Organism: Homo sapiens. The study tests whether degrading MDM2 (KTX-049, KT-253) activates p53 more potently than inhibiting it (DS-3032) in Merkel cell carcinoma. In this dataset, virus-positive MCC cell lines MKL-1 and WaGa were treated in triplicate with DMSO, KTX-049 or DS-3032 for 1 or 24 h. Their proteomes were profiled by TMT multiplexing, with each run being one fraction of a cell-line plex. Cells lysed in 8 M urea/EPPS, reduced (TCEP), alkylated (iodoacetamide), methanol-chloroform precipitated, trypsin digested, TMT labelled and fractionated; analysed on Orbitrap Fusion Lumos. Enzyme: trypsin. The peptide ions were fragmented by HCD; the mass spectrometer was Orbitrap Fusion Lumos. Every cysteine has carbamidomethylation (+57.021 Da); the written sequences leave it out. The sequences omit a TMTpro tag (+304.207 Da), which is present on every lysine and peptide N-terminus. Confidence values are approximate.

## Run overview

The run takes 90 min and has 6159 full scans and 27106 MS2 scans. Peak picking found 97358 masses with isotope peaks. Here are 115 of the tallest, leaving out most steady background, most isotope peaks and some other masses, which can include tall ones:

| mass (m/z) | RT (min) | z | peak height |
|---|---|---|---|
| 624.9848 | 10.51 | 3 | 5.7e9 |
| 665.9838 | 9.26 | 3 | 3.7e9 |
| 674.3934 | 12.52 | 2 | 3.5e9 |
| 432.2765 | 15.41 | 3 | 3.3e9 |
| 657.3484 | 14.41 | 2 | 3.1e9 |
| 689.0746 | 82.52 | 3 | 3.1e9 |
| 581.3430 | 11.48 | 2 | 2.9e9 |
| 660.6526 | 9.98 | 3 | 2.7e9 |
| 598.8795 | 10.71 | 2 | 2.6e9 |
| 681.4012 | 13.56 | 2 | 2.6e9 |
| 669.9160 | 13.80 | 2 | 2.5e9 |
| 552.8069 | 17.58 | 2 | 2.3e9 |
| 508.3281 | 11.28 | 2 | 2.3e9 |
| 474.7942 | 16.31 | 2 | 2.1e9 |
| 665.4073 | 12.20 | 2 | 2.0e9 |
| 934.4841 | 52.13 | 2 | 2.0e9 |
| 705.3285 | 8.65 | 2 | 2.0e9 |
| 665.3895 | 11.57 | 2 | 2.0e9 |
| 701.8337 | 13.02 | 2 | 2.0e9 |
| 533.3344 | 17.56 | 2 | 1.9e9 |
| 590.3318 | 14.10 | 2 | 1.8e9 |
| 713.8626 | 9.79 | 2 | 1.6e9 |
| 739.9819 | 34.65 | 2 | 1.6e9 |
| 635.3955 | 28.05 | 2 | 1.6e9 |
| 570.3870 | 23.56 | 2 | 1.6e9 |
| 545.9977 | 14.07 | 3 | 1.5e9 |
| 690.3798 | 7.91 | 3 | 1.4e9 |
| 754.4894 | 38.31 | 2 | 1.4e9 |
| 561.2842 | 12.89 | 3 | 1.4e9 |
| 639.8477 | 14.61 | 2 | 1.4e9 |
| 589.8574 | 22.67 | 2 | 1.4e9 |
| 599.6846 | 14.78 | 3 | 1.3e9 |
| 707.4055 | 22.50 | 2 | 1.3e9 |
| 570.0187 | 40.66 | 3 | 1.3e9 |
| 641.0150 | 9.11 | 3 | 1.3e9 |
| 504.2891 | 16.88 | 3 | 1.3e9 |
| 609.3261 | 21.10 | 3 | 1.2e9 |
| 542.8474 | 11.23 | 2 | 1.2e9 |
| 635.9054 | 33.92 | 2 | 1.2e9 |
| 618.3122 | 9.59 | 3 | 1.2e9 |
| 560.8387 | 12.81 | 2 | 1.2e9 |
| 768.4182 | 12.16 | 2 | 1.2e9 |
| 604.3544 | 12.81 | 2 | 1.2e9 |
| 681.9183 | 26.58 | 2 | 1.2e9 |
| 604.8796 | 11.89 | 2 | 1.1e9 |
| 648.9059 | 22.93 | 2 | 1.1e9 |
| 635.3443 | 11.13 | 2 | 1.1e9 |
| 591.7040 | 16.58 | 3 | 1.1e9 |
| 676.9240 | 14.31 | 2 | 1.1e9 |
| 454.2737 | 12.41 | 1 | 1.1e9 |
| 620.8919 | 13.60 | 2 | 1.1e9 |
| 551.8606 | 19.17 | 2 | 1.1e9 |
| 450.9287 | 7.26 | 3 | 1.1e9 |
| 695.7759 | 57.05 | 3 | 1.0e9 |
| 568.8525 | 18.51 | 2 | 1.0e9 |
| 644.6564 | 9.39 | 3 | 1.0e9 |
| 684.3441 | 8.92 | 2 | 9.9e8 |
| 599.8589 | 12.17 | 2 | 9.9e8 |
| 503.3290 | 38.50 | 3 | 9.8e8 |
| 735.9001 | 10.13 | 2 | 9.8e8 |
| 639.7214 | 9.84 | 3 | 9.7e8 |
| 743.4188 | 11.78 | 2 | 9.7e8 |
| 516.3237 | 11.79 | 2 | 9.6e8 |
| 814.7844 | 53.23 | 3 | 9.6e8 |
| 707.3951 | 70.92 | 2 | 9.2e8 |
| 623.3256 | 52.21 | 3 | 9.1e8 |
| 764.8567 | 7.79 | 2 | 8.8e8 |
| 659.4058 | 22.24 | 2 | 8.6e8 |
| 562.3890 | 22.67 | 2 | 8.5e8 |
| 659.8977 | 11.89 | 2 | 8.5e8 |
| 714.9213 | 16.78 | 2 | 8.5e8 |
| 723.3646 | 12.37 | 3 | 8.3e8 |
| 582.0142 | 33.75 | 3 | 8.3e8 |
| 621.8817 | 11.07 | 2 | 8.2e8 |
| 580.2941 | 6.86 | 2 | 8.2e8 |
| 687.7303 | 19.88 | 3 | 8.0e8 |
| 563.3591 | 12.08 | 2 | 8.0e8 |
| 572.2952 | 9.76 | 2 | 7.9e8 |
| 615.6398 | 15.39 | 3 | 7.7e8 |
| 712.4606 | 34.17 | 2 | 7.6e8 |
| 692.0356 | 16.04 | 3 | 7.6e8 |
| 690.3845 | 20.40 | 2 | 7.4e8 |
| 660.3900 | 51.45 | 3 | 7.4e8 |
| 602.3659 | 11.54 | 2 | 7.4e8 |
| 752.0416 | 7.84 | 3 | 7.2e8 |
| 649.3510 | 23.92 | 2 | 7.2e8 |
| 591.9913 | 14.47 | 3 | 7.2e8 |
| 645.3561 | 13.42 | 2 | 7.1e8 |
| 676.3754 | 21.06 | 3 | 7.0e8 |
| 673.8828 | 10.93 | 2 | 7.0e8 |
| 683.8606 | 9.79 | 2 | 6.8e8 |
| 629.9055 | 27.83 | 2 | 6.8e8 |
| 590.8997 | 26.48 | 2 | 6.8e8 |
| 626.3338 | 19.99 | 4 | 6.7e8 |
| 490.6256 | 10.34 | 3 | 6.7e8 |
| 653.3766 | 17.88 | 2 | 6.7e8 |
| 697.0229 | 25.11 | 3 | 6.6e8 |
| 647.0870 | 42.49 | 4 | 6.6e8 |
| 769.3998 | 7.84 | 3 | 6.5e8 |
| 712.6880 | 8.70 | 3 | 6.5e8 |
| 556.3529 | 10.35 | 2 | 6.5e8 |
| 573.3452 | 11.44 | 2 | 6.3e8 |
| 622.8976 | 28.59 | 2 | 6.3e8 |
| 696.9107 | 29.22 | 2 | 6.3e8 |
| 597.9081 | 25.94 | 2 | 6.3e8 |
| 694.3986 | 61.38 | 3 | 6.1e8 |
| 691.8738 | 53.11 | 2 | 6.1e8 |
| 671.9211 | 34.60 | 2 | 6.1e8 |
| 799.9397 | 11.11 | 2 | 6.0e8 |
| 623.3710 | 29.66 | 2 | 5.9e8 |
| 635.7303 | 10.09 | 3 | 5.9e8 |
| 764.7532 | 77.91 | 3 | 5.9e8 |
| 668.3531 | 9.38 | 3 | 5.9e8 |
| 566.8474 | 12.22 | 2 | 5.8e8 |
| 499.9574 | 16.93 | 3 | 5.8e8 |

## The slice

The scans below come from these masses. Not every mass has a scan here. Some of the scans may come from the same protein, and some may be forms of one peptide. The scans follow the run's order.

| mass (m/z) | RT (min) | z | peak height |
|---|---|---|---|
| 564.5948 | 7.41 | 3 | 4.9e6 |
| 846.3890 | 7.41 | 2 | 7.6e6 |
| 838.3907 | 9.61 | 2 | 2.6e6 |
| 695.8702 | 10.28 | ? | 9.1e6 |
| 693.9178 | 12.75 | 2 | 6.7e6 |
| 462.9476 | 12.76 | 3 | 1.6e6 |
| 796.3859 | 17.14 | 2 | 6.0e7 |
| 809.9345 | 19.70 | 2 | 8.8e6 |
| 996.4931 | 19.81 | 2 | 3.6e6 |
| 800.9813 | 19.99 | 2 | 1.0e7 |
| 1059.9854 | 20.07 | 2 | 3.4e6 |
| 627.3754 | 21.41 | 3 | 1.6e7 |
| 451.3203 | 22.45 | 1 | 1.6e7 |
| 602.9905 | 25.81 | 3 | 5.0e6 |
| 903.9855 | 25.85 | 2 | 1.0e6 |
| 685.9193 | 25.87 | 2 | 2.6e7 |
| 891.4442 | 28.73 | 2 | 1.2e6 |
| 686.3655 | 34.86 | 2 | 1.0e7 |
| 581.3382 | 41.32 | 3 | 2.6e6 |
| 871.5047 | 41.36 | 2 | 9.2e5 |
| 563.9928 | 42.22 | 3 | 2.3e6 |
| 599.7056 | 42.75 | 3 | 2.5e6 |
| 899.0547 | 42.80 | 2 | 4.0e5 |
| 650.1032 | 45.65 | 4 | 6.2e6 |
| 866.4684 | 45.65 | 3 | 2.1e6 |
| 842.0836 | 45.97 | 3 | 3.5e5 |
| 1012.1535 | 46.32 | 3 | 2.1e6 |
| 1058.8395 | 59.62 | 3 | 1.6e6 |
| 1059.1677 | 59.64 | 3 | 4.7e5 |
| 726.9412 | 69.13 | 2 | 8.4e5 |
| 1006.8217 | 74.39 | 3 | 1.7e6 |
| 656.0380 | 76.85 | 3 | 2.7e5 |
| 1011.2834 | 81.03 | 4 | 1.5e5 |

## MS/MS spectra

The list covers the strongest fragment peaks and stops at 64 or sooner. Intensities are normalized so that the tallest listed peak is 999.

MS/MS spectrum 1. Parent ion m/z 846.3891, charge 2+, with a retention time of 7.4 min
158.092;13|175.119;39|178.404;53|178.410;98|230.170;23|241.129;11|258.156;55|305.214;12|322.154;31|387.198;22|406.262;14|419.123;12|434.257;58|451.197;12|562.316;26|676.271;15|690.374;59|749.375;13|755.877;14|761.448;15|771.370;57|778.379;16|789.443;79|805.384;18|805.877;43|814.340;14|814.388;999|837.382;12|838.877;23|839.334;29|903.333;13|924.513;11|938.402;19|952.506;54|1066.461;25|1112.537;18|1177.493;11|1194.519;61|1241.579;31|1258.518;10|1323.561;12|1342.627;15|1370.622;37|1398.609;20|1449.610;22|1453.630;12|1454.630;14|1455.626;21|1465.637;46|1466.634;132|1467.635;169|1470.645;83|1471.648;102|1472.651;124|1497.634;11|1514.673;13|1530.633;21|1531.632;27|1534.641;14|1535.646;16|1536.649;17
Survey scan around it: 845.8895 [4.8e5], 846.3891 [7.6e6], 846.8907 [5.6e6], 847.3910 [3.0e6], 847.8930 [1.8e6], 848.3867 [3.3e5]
Annotated peaks: y1-NH3 = 158.092 | y1 = 175.119 | y2-CH4SO = 258.156 | cleaved tag = 305.214 | y2 = 322.154 | y3-CH4SO = 387.198 | a1 = 406.262 | b1 = 434.257 | y3 = 451.197 | b2 = 562.316 | y5-CH4SO = 676.271 | b3 = 690.374 | a4 = 761.448 | b4 = 789.443 | parent-CH4SO++ = 814.388 | parent-H2O++ = 837.382 | y6-CH4SO = 839.334 | y6 = 903.333 | a5 = 924.513 | y7-CH4SO = 938.402 | b5 = 952.506 | y8-CH4SO = 1066.461 | b6 = 1112.537 | y9-CH4SO = 1194.519 | b7 = 1241.579 | y9 = 1258.518 | a8 = 1342.627 | b8 = 1370.622
Putative IDs:
1. EQQVYCEEM(ox)R	99%
Protein: Mitofusin-2 (MFN2, O95140)

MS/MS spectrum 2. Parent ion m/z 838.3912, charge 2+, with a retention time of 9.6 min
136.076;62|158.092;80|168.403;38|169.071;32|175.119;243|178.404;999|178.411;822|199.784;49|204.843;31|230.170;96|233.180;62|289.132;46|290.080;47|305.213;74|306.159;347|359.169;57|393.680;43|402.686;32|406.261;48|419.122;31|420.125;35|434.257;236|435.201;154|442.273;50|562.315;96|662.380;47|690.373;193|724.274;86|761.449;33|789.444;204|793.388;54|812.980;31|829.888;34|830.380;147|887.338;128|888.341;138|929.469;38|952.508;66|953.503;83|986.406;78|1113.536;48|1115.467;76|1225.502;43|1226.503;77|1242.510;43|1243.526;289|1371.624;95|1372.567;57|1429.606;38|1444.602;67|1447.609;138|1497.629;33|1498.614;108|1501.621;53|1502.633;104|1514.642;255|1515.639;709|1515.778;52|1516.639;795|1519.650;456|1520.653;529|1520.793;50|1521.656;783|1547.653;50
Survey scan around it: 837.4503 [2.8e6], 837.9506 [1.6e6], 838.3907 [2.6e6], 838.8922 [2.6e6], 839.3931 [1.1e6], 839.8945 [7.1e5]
Compared with scan 1, this peptide measures about 16.00 Da lighter. The peaks in common include scan 1's b1, b2, b3, b4, b5 and y1. Shifted by that mass: scan 1's y2 to 306.159, y3 to 435.201, y6 to 887.338.
Annotated peaks: Imm-Y = 136.076 | y1-NH3 = 158.092 | y1 = 175.119 | y2-NH3 = 289.132 | cleaved tag = 305.213 | y2 = 306.159 | a1 = 406.261 | internal-CEE = 419.122 | b1 = 434.257 | y3 = 435.201 | b2 = 562.315 | a3 = 662.380 | b3 = 690.373 | y5 = 724.274 | a4 = 761.449 | b4 = 789.444 | y6 = 887.338 | y6 isotope = 888.341 | b5 = 952.508 | y7 = 986.406 | y9-NH3 = 1225.502
Putative IDs:
1. EQQVYCEEMR	99%
Protein: Mitofusin-2 (MFN2, O95140)

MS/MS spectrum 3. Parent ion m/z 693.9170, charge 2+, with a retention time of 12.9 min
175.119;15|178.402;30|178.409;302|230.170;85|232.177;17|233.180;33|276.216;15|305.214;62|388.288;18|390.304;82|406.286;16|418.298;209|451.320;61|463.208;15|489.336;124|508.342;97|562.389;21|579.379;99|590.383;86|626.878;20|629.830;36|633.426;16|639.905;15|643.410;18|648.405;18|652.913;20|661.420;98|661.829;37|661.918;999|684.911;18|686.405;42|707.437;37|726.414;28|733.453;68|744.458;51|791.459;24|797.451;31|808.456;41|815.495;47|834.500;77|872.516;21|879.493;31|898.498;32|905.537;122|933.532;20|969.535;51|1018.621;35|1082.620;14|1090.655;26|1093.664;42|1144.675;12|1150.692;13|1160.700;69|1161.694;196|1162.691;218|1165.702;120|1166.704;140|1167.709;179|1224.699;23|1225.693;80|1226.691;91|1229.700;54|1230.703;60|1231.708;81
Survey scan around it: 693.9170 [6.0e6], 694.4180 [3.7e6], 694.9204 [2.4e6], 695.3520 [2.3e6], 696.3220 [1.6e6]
Annotated peaks: cleaved tag = 305.214 | a1 = 390.304 | b1 = 418.298 | y1 = 451.320 | b2 = 489.336 | y2 = 508.342 | a3 = 562.389 | y3 = 579.379 | b3 = 590.383 | a4 = 633.426 | b4-H2O = 643.410 | b4 = 661.420 | parent-CH4SO++ = 661.918 | parent-H2O++ = 684.911 | y4 = 726.414 | y5-CH4SO = 733.453 | b5-CH4SO = 744.458 | y5 = 797.451 | b5 = 808.456 | b6-CH4SO = 815.495 | y6-CH4SO = 834.500 | b7-CH4SO = 872.516 | b6 = 879.493 | y6 = 898.498 | y7-CH4SO = 905.537 | y7 = 969.535
Putative IDs:
1. LATAM(ox)AGK	99%
Protein: Protein SDA1 homolog (SDAD1, Q9NVU7)

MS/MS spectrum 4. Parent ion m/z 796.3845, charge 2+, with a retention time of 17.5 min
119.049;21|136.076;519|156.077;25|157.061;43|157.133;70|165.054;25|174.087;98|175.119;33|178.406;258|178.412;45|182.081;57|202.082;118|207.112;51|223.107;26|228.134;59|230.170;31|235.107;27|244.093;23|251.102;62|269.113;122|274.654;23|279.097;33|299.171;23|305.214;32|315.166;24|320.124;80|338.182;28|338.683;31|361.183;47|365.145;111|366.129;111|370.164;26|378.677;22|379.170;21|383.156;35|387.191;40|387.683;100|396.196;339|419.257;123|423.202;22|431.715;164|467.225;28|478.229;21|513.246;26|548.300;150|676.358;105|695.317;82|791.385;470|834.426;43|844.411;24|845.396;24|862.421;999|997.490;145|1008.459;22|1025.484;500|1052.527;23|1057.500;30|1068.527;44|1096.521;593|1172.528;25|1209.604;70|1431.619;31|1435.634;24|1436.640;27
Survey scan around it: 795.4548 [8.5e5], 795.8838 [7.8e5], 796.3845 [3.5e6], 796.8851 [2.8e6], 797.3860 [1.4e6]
Annotated peaks: Imm-Y = 136.076 | internal-NS-CO = 174.087 | y1 = 182.081 | internal-NS = 202.082 | internal-AY-CO = 207.112 | internal-IN = 228.134 | internal-AY = 235.107 | internal-QD = 244.093 | y2-H2O = 251.102 | y2 = 269.113 | internal-AIN = 299.171 | cleaved tag = 305.214 | internal-INS = 315.166 | y3-H2O = 365.145 | y3-NH3 = 366.129 | y3 = 383.156 | b1 = 419.257 | y4-H2O = 478.229 | b2 = 548.300 | b3 = 676.358 | b4 = 791.385 | a5 = 834.426 | b5-H2O = 844.411 | b5-NH3 = 845.396 | b5 = 862.421 | a6 = 997.490 | b6-NH3 = 1008.459 | b6 = 1025.484 | a7 = 1068.527 | b7 = 1096.521 | b8 = 1209.604
Putative IDs:
1. NEQDAYAINSY	99%
Protein: Acetyl-CoA acetyltransferase, mitochondrial (ACAT1, P24752)

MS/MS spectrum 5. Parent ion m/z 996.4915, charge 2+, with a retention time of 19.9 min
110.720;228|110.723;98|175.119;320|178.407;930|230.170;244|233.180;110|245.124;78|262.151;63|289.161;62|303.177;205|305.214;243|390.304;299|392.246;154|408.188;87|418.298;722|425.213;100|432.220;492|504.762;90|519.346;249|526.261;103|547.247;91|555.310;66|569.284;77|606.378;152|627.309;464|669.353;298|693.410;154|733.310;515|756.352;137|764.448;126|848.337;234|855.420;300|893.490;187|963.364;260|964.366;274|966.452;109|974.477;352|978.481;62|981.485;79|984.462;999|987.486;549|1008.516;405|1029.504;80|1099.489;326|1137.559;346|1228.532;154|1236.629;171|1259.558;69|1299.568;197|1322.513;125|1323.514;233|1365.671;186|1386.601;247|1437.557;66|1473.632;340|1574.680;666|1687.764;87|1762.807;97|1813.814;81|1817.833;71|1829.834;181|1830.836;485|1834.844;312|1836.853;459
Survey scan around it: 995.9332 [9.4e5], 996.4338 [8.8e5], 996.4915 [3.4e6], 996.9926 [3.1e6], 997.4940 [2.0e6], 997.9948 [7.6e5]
Annotated peaks: y1 = 175.119 | y2-NH3 = 245.124 | y2 = 262.151 | cleaved tag = 305.214 | a1 = 390.304 | y3-NH3 = 408.188 | b1 = 418.298 | y3 = 425.213 | b2 = 519.346 | y4 = 526.261 | b3 = 606.378 | y5 = 627.309 | b4 = 693.410 | y6 = 756.352 | b5 = 764.448 | y7 = 855.420 | b6 = 893.490 | y8-H2O = 966.452 | y8 = 984.462 | parent-H2O++ = 987.486 | b7 = 1008.516 | y9 = 1099.489 | b8 = 1137.559 | y10 = 1228.532 | b9 = 1236.629 | y11 = 1299.568 | b10 = 1365.671 | y12 = 1386.601 | y13 = 1473.632 | y14 = 1574.680
Putative IDs:
1. LTSSAEDEVETTYSR	99%
Protein: Probable helicase with zinc finger domain (HELZ, P42694)

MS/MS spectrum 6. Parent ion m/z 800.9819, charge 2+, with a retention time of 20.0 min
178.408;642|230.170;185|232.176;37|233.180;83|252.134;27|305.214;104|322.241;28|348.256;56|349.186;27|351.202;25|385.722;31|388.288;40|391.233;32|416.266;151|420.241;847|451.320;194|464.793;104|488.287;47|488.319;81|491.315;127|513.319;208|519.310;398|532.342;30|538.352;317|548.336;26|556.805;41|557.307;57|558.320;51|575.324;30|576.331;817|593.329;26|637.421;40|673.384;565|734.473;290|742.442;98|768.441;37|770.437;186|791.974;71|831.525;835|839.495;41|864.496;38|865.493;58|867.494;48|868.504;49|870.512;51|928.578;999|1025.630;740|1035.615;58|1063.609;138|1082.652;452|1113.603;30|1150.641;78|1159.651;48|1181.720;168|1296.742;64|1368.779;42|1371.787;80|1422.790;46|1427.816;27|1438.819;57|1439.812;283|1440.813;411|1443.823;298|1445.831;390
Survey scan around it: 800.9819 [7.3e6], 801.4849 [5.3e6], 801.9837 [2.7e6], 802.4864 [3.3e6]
Annotated peaks: internal-GPP = 252.134 | cleaved tag = 305.214 | internal-GPPP = 349.186 | internal-VGPP = 351.202 | internal-PPPV = 391.233 | y5++ = 416.266 | b1 = 420.241 | y1 = 451.320 | y6++ = 464.793 | internal-PPPPV = 488.287 | a2 = 491.315 | y7++ = 513.319 | b2 = 519.310 | y2 = 538.352 | a3 = 548.336 | b3-H2O = 558.320 | b3 = 576.331 | y3 = 637.421 | b4 = 673.384 | y4 = 734.473 | a5 = 742.442 | b5 = 770.437 | parent-H2O++ = 791.974 | y5 = 831.525 | a6 = 839.495 | b6 = 867.494 | b6 isotope = 868.504 | y6 = 928.578 | y7 = 1025.630 | a8 = 1035.615 | b8 = 1063.609 | y8 = 1082.652 | b9 = 1150.641 | y9 = 1181.720
Putative IDs:
1. DVGPPPPVSK	99%
Protein: Pyruvate dehydrogenase protein X component, mitochondrial (PDHX, O00330)

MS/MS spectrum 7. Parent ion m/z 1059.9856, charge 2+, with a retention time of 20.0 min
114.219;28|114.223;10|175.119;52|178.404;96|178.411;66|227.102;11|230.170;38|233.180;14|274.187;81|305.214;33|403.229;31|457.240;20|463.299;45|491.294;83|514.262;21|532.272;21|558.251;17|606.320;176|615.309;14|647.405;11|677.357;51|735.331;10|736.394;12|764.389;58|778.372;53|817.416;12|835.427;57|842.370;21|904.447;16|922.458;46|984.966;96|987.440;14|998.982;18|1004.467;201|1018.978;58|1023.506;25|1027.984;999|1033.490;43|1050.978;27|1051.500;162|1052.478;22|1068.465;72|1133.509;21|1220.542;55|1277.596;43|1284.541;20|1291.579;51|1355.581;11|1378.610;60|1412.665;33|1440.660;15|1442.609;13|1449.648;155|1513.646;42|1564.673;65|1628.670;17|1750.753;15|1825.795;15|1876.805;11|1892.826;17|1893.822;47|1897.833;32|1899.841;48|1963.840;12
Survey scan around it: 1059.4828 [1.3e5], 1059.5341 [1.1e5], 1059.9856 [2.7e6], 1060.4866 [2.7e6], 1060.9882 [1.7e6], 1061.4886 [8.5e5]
Annotated peaks: y1 = 175.119 | y2 = 274.187 | cleaved tag = 305.214 | y3 = 403.229 | a1 = 463.299 | b1 = 491.294 | y4-H2O = 514.262 | y4 = 532.272 | b2 = 606.320 | y5-CH4SO = 615.309 | b3 = 677.357 | a4 = 736.394 | b4 = 764.389 | y6-CH4SO = 778.372 | b5-H2O = 817.416 | b5 = 835.427 | y6 = 842.370 | b6-H2O = 904.447 | b6 = 922.458 | y8-CH4SO = 1004.467 | a7 = 1023.506 | parent-CH4SO++ = 1027.984 | b7-H2O = 1033.490 | parent-H2O++ = 1050.978 | b7 = 1051.500 | y8 = 1068.465 | y9-CH4SO = 1133.509 | y10-CH4SO = 1220.542 | b9 = 1277.596 | y10 = 1284.541 | y11-CH4SO = 1291.579 | y11 = 1355.581 | y12-CH4SO = 1378.610 | a10 = 1412.665 | b10 = 1440.660 | y12 = 1442.609 | y13-CH4SO = 1449.648 | y13 = 1513.646 | y14-CH4SO = 1564.673 | y14 = 1628.670
Putative IDs:
1. WDASASEPEYM(ox)EEVR	99%
Protein: Mitofusin-2 (MFN2, O95140)

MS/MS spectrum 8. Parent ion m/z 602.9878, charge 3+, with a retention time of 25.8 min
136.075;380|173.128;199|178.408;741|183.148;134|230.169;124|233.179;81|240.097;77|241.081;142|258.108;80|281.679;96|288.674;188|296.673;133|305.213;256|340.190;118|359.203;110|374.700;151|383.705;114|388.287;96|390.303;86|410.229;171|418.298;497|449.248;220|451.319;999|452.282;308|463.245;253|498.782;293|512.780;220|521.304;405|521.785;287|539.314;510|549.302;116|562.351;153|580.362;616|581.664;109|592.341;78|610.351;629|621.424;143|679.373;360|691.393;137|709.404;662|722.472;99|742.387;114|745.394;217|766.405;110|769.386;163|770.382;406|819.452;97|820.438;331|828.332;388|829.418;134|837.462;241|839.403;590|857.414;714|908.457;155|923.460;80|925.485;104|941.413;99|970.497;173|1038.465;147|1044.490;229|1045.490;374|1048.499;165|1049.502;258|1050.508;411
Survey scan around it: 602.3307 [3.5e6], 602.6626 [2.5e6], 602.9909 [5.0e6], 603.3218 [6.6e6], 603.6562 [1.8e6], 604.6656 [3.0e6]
Annotated peaks: internal-QE-H2O = 240.097 | internal-QE = 258.108 | y2-H2O++ = 281.679 | cleaved tag = 305.213 | y4-H2O++ = 410.229 | y1 = 451.319 | b1 = 452.282 | b2-H2O = 521.304 | b2 = 539.314 | y2-H2O = 562.351 | y2 = 580.362 | b3-H2O = 592.341 | b3 = 610.351 | y3-H2O = 691.393 | y3 = 709.404 | a4 = 742.387 | b4 = 770.382 | y4-H2O = 819.452 | y4-NH3 = 820.438 | a5 = 829.418 | y4 = 837.462 | b5-H2O = 839.403 | b5 = 857.414 | b6 = 970.497
Putative IDs:
1. FSACSLQEEK	99%
Protein: Hyccin (HYCC1, Q9BYI3)

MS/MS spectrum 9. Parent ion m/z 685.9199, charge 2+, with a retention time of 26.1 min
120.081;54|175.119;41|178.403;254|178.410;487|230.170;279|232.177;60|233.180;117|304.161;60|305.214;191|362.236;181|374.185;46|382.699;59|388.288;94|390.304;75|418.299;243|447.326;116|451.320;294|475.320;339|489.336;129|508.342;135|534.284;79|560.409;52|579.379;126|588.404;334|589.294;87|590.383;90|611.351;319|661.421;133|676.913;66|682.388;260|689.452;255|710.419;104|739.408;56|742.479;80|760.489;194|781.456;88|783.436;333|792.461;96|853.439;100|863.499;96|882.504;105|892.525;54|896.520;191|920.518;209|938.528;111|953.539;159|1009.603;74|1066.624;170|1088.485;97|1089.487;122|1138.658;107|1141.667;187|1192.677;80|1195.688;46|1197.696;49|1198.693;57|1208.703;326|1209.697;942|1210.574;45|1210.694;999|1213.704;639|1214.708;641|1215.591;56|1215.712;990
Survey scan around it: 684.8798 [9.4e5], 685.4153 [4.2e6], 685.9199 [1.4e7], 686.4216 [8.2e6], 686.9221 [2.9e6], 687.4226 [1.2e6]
Compared with scan 3, the neutral mass is about 15.99 Da lighter. The peaks in common include that scan's b1, b2, b3, b4, y1, y2 and y3. Moved by the same mass: that scan's b5 to 792.461, b6 to 863.499, y4 to 710.419, y5 to 781.456, y6 to 882.504.
Annotated peaks: cleaved tag = 305.214 | a1 = 390.304 | b1 = 418.299 | y1 = 451.320 | b2 = 489.336 | y2 = 508.342 | y3 = 579.379 | b3 = 590.383 | b4 = 661.421 | parent-H2O++ = 676.913 | y4 = 710.419 | y5 = 781.456 | b5 = 792.461 | b6 = 863.499 | y6 = 882.504 | a7 = 892.525 | b7 = 920.518 | y7 = 953.539
Putative IDs:
1. LATAMAGK	98%
Protein: Protein SDA1 homolog (SDAD1, Q9NVU7)

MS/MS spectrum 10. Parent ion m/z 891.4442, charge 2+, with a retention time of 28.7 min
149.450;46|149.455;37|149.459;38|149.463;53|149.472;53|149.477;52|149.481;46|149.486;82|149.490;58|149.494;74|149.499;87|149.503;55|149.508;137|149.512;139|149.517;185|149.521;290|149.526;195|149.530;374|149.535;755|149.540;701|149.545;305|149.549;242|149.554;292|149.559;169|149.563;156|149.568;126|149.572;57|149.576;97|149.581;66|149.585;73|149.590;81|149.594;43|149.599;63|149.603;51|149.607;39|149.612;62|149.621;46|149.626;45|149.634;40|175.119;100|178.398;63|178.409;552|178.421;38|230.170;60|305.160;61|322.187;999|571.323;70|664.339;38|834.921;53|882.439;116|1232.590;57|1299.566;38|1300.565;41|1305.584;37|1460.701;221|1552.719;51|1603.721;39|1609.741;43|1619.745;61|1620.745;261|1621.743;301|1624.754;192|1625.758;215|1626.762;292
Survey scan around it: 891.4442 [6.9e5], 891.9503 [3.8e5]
Annotated peaks: none made
Putative IDs: no reliable match

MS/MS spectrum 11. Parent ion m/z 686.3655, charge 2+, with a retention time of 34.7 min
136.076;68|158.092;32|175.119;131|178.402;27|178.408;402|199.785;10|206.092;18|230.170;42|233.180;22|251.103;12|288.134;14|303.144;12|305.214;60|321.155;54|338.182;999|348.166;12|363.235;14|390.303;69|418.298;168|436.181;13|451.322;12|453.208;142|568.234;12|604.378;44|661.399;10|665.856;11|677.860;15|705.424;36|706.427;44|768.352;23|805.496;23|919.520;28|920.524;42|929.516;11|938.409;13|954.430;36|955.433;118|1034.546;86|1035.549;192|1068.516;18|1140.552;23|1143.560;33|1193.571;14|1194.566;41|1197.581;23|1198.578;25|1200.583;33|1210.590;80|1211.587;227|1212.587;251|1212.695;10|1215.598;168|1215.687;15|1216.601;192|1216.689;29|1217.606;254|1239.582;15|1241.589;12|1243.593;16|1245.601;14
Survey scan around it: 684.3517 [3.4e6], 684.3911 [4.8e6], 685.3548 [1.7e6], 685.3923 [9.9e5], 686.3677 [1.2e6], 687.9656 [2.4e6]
Annotated peaks: Imm-Y = 136.076 | y1-NH3 = 158.092 | y1 = 175.119 | internal-WT = 288.134 | cleaved tag = 305.214 | y2-NH3 = 321.155 | y2 = 338.182 | a1 = 390.303 | b1 = 418.298 | y3-NH3 = 436.181 | y3 = 453.208 | y4 = 568.234 | b2 = 604.378 | b3 = 705.424 | y6 = 768.352 | b5 = 919.520 | y7 = 954.430 | b6 = 1034.546
Putative IDs:
1. IWTVDDYR	99%
Protein: Autophagy-related protein 16-1 (ATG16L1, Q676U5)

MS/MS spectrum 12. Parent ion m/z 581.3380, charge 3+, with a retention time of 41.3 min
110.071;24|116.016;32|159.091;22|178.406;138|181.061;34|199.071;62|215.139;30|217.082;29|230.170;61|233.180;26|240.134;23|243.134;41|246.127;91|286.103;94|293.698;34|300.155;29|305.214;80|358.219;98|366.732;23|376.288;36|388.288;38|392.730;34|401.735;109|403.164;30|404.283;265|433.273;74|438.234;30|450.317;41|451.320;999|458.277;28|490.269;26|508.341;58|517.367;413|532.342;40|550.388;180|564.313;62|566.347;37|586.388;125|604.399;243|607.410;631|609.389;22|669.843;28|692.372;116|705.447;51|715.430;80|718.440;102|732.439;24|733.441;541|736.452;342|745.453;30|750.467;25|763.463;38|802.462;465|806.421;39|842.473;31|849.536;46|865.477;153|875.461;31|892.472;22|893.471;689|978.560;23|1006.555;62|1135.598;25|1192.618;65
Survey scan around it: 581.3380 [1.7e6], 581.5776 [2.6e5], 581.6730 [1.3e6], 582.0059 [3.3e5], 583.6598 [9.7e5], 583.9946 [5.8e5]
Annotated peaks: internal-SE-H2O = 199.071 | internal-IE-CO = 215.139 | internal-SE = 217.082 | internal-IE = 243.134 | internal-IEG = 300.155 | cleaved tag = 305.214 | a1 = 376.288 | internal-ECI = 403.164 | b1 = 404.283 | y1 = 451.320 | b2 = 517.367 | y2 = 550.388 | b3-H2O = 586.388 | b3 = 604.399 | y3 = 607.410 | a4 = 705.447 | b4-H2O = 715.430 | y4-H2O = 718.440 | b4 = 733.441 | y4 = 736.452 | y5 = 849.536 | a5 = 865.477 | b5-H2O = 875.461 | b5 = 893.471 | a6 = 978.560 | b6 = 1006.555 | b7 = 1135.598 | b8 = 1192.618
Putative IDs:
1. VLSECIEGVK	99%
Protein: Probable helicase with zinc finger domain (HELZ, P42694)

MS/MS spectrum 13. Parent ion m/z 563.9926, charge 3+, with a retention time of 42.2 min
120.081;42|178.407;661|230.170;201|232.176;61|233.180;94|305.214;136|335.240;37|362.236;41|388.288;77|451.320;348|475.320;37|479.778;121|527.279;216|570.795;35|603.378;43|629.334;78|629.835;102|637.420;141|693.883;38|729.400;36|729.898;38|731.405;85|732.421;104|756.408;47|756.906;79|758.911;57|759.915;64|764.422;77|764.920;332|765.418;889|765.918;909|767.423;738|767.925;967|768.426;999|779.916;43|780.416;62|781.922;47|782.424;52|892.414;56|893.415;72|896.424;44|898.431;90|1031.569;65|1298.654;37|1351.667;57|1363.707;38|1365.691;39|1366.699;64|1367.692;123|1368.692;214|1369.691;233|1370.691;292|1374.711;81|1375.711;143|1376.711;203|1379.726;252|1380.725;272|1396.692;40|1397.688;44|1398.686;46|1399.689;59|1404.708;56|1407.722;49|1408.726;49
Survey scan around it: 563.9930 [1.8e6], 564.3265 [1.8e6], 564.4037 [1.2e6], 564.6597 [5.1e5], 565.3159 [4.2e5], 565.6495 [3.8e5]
Annotated peaks: cleaved tag = 305.214 | b1 = 362.236 | y1 = 451.320 | b2 = 475.320 | y6++ = 479.778 | b3 = 603.378 | y3 = 637.420 | b4 = 732.421
Putative IDs:
1. GIQEIADSVK with a sodium ion in place of a proton (+21.982 Da) (unlocalised)	40%
2. something unlisted	60%
Protein: Pyruvate dehydrogenase protein X component, mitochondrial (PDHX, O00330), if the peptide is right

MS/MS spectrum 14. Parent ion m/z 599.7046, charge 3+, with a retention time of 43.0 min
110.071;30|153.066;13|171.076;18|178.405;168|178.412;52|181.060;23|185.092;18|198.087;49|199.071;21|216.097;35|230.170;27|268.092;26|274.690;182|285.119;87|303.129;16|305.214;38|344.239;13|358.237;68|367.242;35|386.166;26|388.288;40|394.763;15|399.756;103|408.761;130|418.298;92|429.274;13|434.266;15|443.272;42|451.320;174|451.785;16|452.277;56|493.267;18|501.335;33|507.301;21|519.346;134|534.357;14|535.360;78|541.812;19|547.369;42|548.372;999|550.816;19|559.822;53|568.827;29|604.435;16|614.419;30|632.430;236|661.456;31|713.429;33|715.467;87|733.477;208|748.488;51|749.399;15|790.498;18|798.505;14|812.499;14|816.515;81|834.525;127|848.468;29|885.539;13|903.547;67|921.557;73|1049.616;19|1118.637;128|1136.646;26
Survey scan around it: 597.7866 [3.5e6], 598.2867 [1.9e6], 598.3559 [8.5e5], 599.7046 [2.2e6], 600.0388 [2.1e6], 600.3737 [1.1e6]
Annotated peaks: internal-SQ-H2O = 198.087 | internal-SQ = 216.097 | y2++ = 274.690 | internal-SQS-H2O = 285.119 | internal-SQS = 303.129 | cleaved tag = 305.214 | b1 = 418.298 | y1 = 451.320 | b2-H2O = 501.335 | b2 = 519.346 | y2 = 548.372 | a3 = 604.435 | b3-H2O = 614.419 | b3 = 632.430 | y3 = 661.456 | b4-H2O = 715.467 | b4 = 733.477 | y4 = 748.488 | b5-H2O = 816.515 | b5 = 834.525 | b6-H2O = 903.547 | b6 = 921.557 | b7 = 1049.616 | b8-H2O = 1118.637 | b8 = 1136.646
Putative IDs:
1. LTLTTSQSLPK	99%
Protein: Hyccin (HYCC1, Q9BYI3)

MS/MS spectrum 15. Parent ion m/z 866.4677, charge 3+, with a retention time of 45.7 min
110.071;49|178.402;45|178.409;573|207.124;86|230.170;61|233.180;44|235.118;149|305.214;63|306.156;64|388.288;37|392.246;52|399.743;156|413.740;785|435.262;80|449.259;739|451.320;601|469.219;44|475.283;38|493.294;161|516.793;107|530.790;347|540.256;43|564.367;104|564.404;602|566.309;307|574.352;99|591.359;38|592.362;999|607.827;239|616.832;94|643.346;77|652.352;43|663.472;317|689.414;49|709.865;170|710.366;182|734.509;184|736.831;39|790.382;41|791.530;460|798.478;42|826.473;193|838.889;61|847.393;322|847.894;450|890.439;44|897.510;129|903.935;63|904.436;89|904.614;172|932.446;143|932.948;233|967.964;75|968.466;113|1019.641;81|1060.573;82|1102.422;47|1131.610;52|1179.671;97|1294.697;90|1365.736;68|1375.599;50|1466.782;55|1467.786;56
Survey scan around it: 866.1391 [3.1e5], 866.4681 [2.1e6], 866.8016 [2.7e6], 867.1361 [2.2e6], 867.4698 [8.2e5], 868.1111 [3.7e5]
Annotated peaks: Imm-H = 110.071 | internal-PH-CO = 207.124 | internal-PH = 235.118 | cleaved tag = 305.214 | internal-PHA = 306.156 | b1 = 392.246 | b5++ = 413.740 | b6++ = 449.259 | y1 = 451.320 | internal-PHAY = 469.219 | b2-H2O = 475.283 | b2 = 493.294 | b7++ = 530.790 | internal-PHAYA = 540.256 | a3 = 564.367 | y2 = 564.404 | b8++ = 566.309 | b3-H2O = 574.352 | b3 = 592.362 | b9-H2O++ = 607.827 | b9++ = 616.832 | b10-H2O++ = 643.346 | b10++ = 652.352 | y3 = 663.472 | b4 = 689.414 | b11++ = 709.865 | b11++ isotope = 710.366 | y4 = 734.509 | y5 = 791.530 | a5 = 798.478 | b5 = 826.473 | b13++ = 847.393 | b13++ isotope = 847.894 | b6 = 897.510 | b14++ = 903.935 | b14++ isotope = 904.436 | y6 = 904.614 | b15++ = 932.446 | b15++ isotope = 932.948 | b16++ = 967.964 | b16++ isotope = 968.466 | y7 = 1019.641 | b7 = 1060.573 | b8 = 1131.610 | y8 = 1179.671 | y9 = 1294.697 | y10 = 1365.736 | y11 = 1466.782 | y11 isotope = 1467.786
Putative IDs:
1. STVPHAYATADCDLGAVLK	99%
Protein: Pyruvate dehydrogenase protein X component, mitochondrial (PDHX, O00330)

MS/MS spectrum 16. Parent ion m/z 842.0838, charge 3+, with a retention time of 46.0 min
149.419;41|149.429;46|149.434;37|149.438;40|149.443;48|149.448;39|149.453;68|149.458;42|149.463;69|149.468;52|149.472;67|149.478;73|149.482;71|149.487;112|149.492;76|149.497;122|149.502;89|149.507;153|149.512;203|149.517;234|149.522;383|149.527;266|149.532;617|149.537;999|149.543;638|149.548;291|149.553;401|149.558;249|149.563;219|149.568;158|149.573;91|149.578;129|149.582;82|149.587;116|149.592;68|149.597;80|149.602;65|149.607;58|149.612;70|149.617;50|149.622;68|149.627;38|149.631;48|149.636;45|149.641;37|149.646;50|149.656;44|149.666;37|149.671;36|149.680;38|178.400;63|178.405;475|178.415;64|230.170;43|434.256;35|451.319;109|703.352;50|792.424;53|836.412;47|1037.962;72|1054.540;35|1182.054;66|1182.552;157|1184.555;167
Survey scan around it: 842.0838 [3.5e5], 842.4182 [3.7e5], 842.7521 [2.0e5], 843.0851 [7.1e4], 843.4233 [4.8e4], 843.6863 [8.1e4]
Annotated peaks: none made
Putative IDs: no peptide assigned

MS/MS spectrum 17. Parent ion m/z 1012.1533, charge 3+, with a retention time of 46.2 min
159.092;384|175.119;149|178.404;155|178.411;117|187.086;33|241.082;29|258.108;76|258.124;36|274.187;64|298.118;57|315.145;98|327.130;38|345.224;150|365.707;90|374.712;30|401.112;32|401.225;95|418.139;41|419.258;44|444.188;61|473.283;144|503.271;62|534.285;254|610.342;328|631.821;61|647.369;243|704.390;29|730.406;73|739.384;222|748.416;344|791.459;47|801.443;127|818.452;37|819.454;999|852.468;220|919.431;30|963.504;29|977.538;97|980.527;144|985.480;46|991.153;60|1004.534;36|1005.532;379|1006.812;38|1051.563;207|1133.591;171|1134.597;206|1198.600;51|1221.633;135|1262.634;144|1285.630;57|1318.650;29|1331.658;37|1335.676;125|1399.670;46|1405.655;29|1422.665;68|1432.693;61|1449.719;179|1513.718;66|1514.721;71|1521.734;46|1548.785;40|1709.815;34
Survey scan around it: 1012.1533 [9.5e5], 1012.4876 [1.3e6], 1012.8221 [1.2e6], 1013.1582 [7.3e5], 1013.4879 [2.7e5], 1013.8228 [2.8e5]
Annotated peaks: Imm-W = 159.092 | y1 = 175.119 | internal-QE = 258.108 | internal-AW = 258.124 | y2 = 274.187 | internal-WQ = 315.145 | y3 = 345.224 | internal-QEC = 418.139 | b1 = 419.258 | internal-WQE = 444.188 | y4 = 473.283 | b2 = 534.285 | y5 = 610.342 | b3 = 647.369 | b4-H2O = 730.406 | y6 = 739.384 | b4 = 748.416 | a5 = 791.459 | b5-H2O = 801.443 | b5 = 819.454 | y7 = 852.468 | y8-NH3 = 963.504 | a6 = 977.538 | y8 = 980.527 | b6 = 1005.532 | y9 = 1051.563 | b7 = 1133.591 | y10-CH4SO = 1134.597 | y10 = 1198.600 | y11-CH4SO = 1221.633 | b8 = 1262.634 | y11 = 1285.630 | y12-CH4SO = 1335.676 | y12 = 1399.670 | b9 = 1422.665 | y13-CH4SO = 1449.719 | y13 = 1513.718 | y13 isotope = 1514.721 | b10 = 1521.734 | y14-CH4SO = 1548.785
Putative IDs:
1. NDITAWQECVNNSM(ox)AQLEHQAVR	99%
Protein: Pre-mRNA-splicing factor SPF27 (BCAS2, O75934)

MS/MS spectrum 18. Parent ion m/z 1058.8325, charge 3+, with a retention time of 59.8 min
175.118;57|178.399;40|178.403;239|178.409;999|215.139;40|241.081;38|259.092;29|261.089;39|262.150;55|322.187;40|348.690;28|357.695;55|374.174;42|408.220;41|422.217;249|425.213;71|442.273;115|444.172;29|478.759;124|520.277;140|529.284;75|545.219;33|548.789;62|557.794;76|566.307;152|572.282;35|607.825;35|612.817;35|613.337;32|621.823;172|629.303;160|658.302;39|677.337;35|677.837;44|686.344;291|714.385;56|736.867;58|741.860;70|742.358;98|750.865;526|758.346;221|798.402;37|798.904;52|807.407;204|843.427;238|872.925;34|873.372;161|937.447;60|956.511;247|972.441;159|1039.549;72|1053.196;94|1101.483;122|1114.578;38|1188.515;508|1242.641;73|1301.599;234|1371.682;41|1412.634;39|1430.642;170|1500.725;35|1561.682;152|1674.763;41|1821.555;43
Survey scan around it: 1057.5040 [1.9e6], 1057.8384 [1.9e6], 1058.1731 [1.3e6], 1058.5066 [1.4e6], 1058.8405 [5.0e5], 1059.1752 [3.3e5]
Annotated peaks: y1 = 175.118 | internal-LT = 215.139 | internal-EE-H2O = 241.081 | internal-EE = 259.092 | internal-ME = 261.089 | y2 = 262.150 | b4-H2O++ = 348.690 | b4++ = 357.695 | internal-ELM = 374.174 | b5++ = 422.217 | y3 = 425.213 | b1 = 442.273 | internal-GQEE = 444.172 | b6++ = 478.759 | b7-H2O++ = 520.277 | b7++ = 529.284 | b8-H2O++ = 548.789 | b8++ = 557.794 | y4 = 572.282 | b9-H2O++ = 612.817 | b3 = 613.337 | b9++ = 621.823 | y5 = 629.303 | b10-H2O++ = 677.337 | b10-NH3++ = 677.837 | b10++ = 686.344 | b4 = 714.385 | b11-H2O++ = 741.860 | b11-NH3++ = 742.358 | b11++ = 750.865 | y6 = 758.346 | b12-H2O++ = 798.402 | b12-H2O++ isotope = 798.904 | b12++ = 807.407 | b5 = 843.427 | b13++ = 872.925 | y7 = 873.372 | b14++ = 937.447 | b6 = 956.511 | y8 = 972.441 | b7-H2O = 1039.549 | y9 = 1101.483 | b8 = 1114.578 | y10 = 1188.515 | b9 = 1242.641 | y11 = 1301.599 | b10 = 1371.682 | y12-H2O = 1412.634 | y12 = 1430.642 | b11 = 1500.725 | y13 = 1561.682 | y14 = 1674.763
Putative IDs:
1. HGNTELTGQEELMEISEVDEGFYSR	99%
Protein: Hyccin (HYCC1, Q9BYI3)

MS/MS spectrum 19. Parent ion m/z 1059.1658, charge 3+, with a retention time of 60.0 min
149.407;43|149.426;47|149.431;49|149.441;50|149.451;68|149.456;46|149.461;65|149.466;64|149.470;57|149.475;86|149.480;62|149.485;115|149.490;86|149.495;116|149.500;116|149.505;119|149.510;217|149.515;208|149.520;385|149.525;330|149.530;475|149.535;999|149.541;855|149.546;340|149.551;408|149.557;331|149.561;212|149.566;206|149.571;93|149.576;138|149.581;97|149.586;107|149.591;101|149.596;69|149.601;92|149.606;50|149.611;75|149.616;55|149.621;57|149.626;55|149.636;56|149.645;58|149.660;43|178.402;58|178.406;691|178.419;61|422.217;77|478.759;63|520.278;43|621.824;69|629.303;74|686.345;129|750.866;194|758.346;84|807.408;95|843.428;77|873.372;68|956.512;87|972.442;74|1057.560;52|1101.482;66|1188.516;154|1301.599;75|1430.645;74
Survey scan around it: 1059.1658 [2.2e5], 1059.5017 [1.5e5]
Annotated peaks: b5++ = 422.217 | b6++ = 478.759 | b7-H2O++ = 520.278 | b9++ = 621.824 | y5 = 629.303 | b10++ = 686.345 | b11++ = 750.866 | y6 = 758.346 | b12++ = 807.408 | b5 = 843.428 | y7 = 873.372 | b6 = 956.512 | y8 = 972.442 | b7 = 1057.560 | y9 = 1101.482 | y10 = 1188.516 | y11 = 1301.599 | y12 = 1430.645
Putative IDs:
1. HGNTELTGQEELMEISEVDEGFYSR selected as M+1	99%
Protein: Hyccin (HYCC1, Q9BYI3)

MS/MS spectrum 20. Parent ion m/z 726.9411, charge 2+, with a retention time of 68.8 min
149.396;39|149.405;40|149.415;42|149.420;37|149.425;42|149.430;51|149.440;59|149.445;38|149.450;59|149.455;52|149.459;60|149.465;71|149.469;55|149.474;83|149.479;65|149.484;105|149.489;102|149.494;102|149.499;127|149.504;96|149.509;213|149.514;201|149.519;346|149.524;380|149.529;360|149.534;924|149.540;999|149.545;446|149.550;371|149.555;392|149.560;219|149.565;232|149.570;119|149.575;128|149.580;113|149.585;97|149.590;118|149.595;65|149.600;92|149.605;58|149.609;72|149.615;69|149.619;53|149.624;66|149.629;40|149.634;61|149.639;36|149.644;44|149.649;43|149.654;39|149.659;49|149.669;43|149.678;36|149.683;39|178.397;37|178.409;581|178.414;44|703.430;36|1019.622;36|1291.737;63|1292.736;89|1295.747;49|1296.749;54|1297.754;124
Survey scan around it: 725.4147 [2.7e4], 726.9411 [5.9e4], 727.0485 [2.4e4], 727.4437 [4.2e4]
Annotated peaks: b4 = 703.430 | y9 = 1019.622
Putative IDs:
1. EVLGILVSYR	60%
2. something unlisted	40%
Protein: Beta-arrestin-2 (ARRB2, P32121), if the peptide is right

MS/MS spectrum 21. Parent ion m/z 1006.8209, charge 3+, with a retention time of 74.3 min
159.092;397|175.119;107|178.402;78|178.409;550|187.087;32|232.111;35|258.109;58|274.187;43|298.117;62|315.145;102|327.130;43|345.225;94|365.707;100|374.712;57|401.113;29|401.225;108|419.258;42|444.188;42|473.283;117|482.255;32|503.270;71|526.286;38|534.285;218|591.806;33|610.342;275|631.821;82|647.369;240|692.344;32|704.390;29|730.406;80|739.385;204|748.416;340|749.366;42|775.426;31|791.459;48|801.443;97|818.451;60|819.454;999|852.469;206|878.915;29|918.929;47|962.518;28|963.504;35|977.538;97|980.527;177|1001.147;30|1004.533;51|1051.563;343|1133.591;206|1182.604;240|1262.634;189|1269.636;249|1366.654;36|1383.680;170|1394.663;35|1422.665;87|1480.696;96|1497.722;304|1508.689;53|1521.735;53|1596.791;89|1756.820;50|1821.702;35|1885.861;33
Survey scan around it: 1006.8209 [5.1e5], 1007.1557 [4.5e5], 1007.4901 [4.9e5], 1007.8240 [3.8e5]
Compared with scan 17, this peptide measures about 16.00 Da lighter. Shared peaks include that scan's y2, y3, y4, y5, y6, y7, y8 and y9. Shifted by that mass: scan 17's y10 to 1182.604, y11 to 1269.636, y12 to 1383.680, y13 to 1497.722.
Annotated peaks: Imm-W = 159.092 | y1 = 175.119 | internal-QE = 258.109 | y2 = 274.187 | internal-WQ = 315.145 | y3 = 345.225 | b1 = 419.258 | internal-WQE = 444.188 | y4 = 473.283 | y8-NH3++ = 482.255 | y9++ = 526.286 | b2 = 534.285 | y10++ = 591.806 | y5 = 610.342 | b3 = 647.369 | y12++ = 692.344 | b4-H2O = 730.406 | y6 = 739.385 | b4 = 748.416 | y13++ = 749.366 | a5 = 791.459 | b5-H2O = 801.443 | b5 = 819.454 | y7 = 852.469 | y15++ = 878.915 | y8-H2O = 962.518 | y8-NH3 = 963.504 | y8 = 980.527 | parent-NH3+++ = 1001.147 | y9 = 1051.563 | b7 = 1133.591 | y10 = 1182.604 | b8 = 1262.634 | y11 = 1269.636 | y12-NH3 = 1366.654 | y12 = 1383.680 | a9 = 1394.663 | b9 = 1422.665 | y13-NH3 = 1480.696 | y13 = 1497.722 | b10 = 1521.735 | y14 = 1596.791 | y15 = 1756.820 | y16 = 1885.861
Putative IDs:
1. NDITAWQECVNNSMAQLEHQAVR	99%
Protein: Pre-mRNA-splicing factor SPF27 (BCAS2, O75934)

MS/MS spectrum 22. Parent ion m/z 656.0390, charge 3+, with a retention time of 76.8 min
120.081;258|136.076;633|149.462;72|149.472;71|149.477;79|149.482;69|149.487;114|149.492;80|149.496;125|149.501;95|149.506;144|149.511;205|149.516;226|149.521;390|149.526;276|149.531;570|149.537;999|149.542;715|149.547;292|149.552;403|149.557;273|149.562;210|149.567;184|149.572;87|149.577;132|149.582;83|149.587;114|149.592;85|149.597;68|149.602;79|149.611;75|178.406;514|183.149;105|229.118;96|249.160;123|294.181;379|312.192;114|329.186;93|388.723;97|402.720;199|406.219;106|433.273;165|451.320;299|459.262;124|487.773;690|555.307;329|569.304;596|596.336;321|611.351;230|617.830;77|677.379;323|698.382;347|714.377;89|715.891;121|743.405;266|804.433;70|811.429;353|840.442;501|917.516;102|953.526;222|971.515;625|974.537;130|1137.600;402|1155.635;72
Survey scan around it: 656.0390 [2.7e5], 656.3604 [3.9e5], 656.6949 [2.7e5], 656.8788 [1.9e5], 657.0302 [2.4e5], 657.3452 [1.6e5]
Annotated peaks: Imm-F = 120.081 | Imm-Y = 136.076 | b1 = 433.273 | y1 = 451.320 | b2 = 596.336 | y2 = 611.351 | y9-NH3++ = 677.379 | y3 = 698.382 | b3 = 743.405 | b5 = 971.515 | b7 = 1155.635
Putative IDs:
1. QYFLDLALSCK	99%
Protein: Phospholipid-transporting ATPase IA (ATP8A1, Q9Y2Q0)

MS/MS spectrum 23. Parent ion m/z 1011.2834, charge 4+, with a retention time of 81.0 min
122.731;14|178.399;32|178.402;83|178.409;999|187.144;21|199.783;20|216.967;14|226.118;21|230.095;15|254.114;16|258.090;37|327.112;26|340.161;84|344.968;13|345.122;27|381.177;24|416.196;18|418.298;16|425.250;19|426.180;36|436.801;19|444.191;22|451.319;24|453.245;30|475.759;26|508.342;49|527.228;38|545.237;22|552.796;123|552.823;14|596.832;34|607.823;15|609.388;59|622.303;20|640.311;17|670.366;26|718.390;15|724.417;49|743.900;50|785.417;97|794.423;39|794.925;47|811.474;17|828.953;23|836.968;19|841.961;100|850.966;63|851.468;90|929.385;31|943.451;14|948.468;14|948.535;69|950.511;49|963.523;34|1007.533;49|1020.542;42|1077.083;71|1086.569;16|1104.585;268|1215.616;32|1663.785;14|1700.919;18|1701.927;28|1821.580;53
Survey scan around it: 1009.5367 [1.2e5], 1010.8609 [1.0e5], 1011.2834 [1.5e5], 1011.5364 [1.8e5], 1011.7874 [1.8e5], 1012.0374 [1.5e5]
Annotated peaks: internal-PQ = 226.118 | internal-PC-CO = 230.095 | internal-PC = 258.090 | internal-PCS-H2O = 327.112 | internal-PQN = 340.161 | internal-PCS = 345.122 | internal-PGPE = 381.177 | b1 = 418.298 | internal-PCSV = 444.191 | y1 = 451.319 | internal-IPQN = 453.245 | y6++ = 475.759 | y2 = 508.342 | internal-PCSVT = 545.237 | y8++ = 552.796 | b8++ = 596.832 | y9-H2O++ = 607.823 | y3 = 609.388 | internal-PFFFT = 640.311 | b9++ = 670.366 | b16+++ = 718.390 | y4 = 724.417 | b10++ = 743.900 | b11-H2O++ = 785.417 | b11++ = 794.423 | b11++ isotope = 794.925 | b5 = 811.474 | b12-H2O++ = 841.961 | b12++ = 850.966 | b12++ isotope = 851.468 | b6 = 948.535 | y6 = 950.511 | b14++ = 963.523 | y7 = 1007.533 | b15++ = 1020.542 | b16++ = 1077.083 | y8-H2O = 1086.569 | y8 = 1104.585 | y9-NH3 = 1215.616 | b12 = 1700.919 | b12 isotope = 1701.927
Putative IDs:
1. LGQHAHPFFFTIPQNLPCSVTLQPGPEDTGK	99%
Protein: Beta-arrestin-2 (ARRB2, P32121)

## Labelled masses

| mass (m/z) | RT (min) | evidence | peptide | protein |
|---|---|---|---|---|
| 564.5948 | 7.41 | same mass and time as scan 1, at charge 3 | EQQVYCEEM(ox)R | MFN2 |
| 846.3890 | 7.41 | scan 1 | EQQVYCEEM(ox)R | MFN2 |
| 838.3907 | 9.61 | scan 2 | EQQVYCEEMR | MFN2 |
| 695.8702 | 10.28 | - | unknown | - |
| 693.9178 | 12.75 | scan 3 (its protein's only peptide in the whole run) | LATAM(ox)AGK | SDAD1 (rests on one peptide) |
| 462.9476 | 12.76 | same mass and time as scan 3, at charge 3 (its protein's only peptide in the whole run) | LATAM(ox)AGK | SDAD1 (rests on one peptide) |
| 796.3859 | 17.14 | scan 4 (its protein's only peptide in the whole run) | NEQDAYAINSY | ACAT1 (rests on one peptide) |
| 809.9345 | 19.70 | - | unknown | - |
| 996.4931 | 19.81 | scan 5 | LTSSAEDEVETTYSR | HELZ |
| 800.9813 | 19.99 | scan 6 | DVGPPPPVSK | PDHX |
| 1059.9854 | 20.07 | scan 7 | WDASASEPEYM(ox)EEVR | MFN2 |
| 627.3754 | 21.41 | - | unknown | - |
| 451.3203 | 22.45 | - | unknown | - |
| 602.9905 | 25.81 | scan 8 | FSACSLQEEK | HYCC1 |
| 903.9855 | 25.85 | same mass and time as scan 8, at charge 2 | FSACSLQEEK | HYCC1 |
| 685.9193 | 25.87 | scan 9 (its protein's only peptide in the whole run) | LATAMAGK | SDAD1 (rests on one peptide) |
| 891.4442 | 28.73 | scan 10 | unknown | - |
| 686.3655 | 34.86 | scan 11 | IWTVDDYR | ATG16L1 |
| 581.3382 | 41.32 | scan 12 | VLSECIEGVK | HELZ |
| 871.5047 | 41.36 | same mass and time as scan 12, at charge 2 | VLSECIEGVK | HELZ |
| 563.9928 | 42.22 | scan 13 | GIQEIADSVK plus a sodium ion in place of a proton (+21.982 Da), site not determined (only a guess) | PDHX, if the peptide is right |
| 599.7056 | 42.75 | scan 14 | LTLTTSQSLPK | HYCC1 |
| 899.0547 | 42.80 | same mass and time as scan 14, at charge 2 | LTLTTSQSLPK | HYCC1 |
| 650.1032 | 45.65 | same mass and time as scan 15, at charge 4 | STVPHAYATADCDLGAVLK | PDHX |
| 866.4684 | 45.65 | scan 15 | STVPHAYATADCDLGAVLK | PDHX |
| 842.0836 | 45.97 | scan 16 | unknown | - |
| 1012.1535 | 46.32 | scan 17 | NDITAWQECVNNSM(ox)AQLEHQAVR | BCAS2 |
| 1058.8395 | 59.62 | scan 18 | HGNTELTGQEELMEISEVDEGFYSR | HYCC1 |
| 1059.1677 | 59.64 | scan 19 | HGNTELTGQEELMEISEVDEGFYSR selected as M+1 | HYCC1 |
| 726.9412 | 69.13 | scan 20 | EVLGILVSYR (uncertain) | ARRB2, if the peptide is right |
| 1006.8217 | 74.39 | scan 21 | NDITAWQECVNNSMAQLEHQAVR | BCAS2 |
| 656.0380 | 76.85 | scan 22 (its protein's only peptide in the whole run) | QYFLDLALSCK | ATP8A1 (rests on one peptide) |
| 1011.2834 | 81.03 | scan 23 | LGQHAHPFFFTIPQNLPCSVTLQPGPEDTGK | ARRB2 |

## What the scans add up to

- Scans 1, 2 and 7: 2 peptides of Mitofusin-2 (MFN2, O95140). These scans cover residues 260-274 and 385-394 of its 757 residues.
- Scans 5 and 12: 2 peptides of Probable helicase with zinc finger domain (HELZ, P42694). These scans cover residues 252-261 and 1561-1575 of its 1942 residues.
- Scans 6 and 15: 2 peptides of Pyruvate dehydrogenase protein X component, mitochondrial (PDHX, O00330). These scans cover residues 146-155 and 296-314 of its 501 residues. Scan 13 may belong here too.
- Scans 8, 14, 18 and 19: 3 peptides of Hyccin (HYCC1, Q9BYI3). These scans cover residues 330-354, 426-436 and 481-490 of its 521 residues.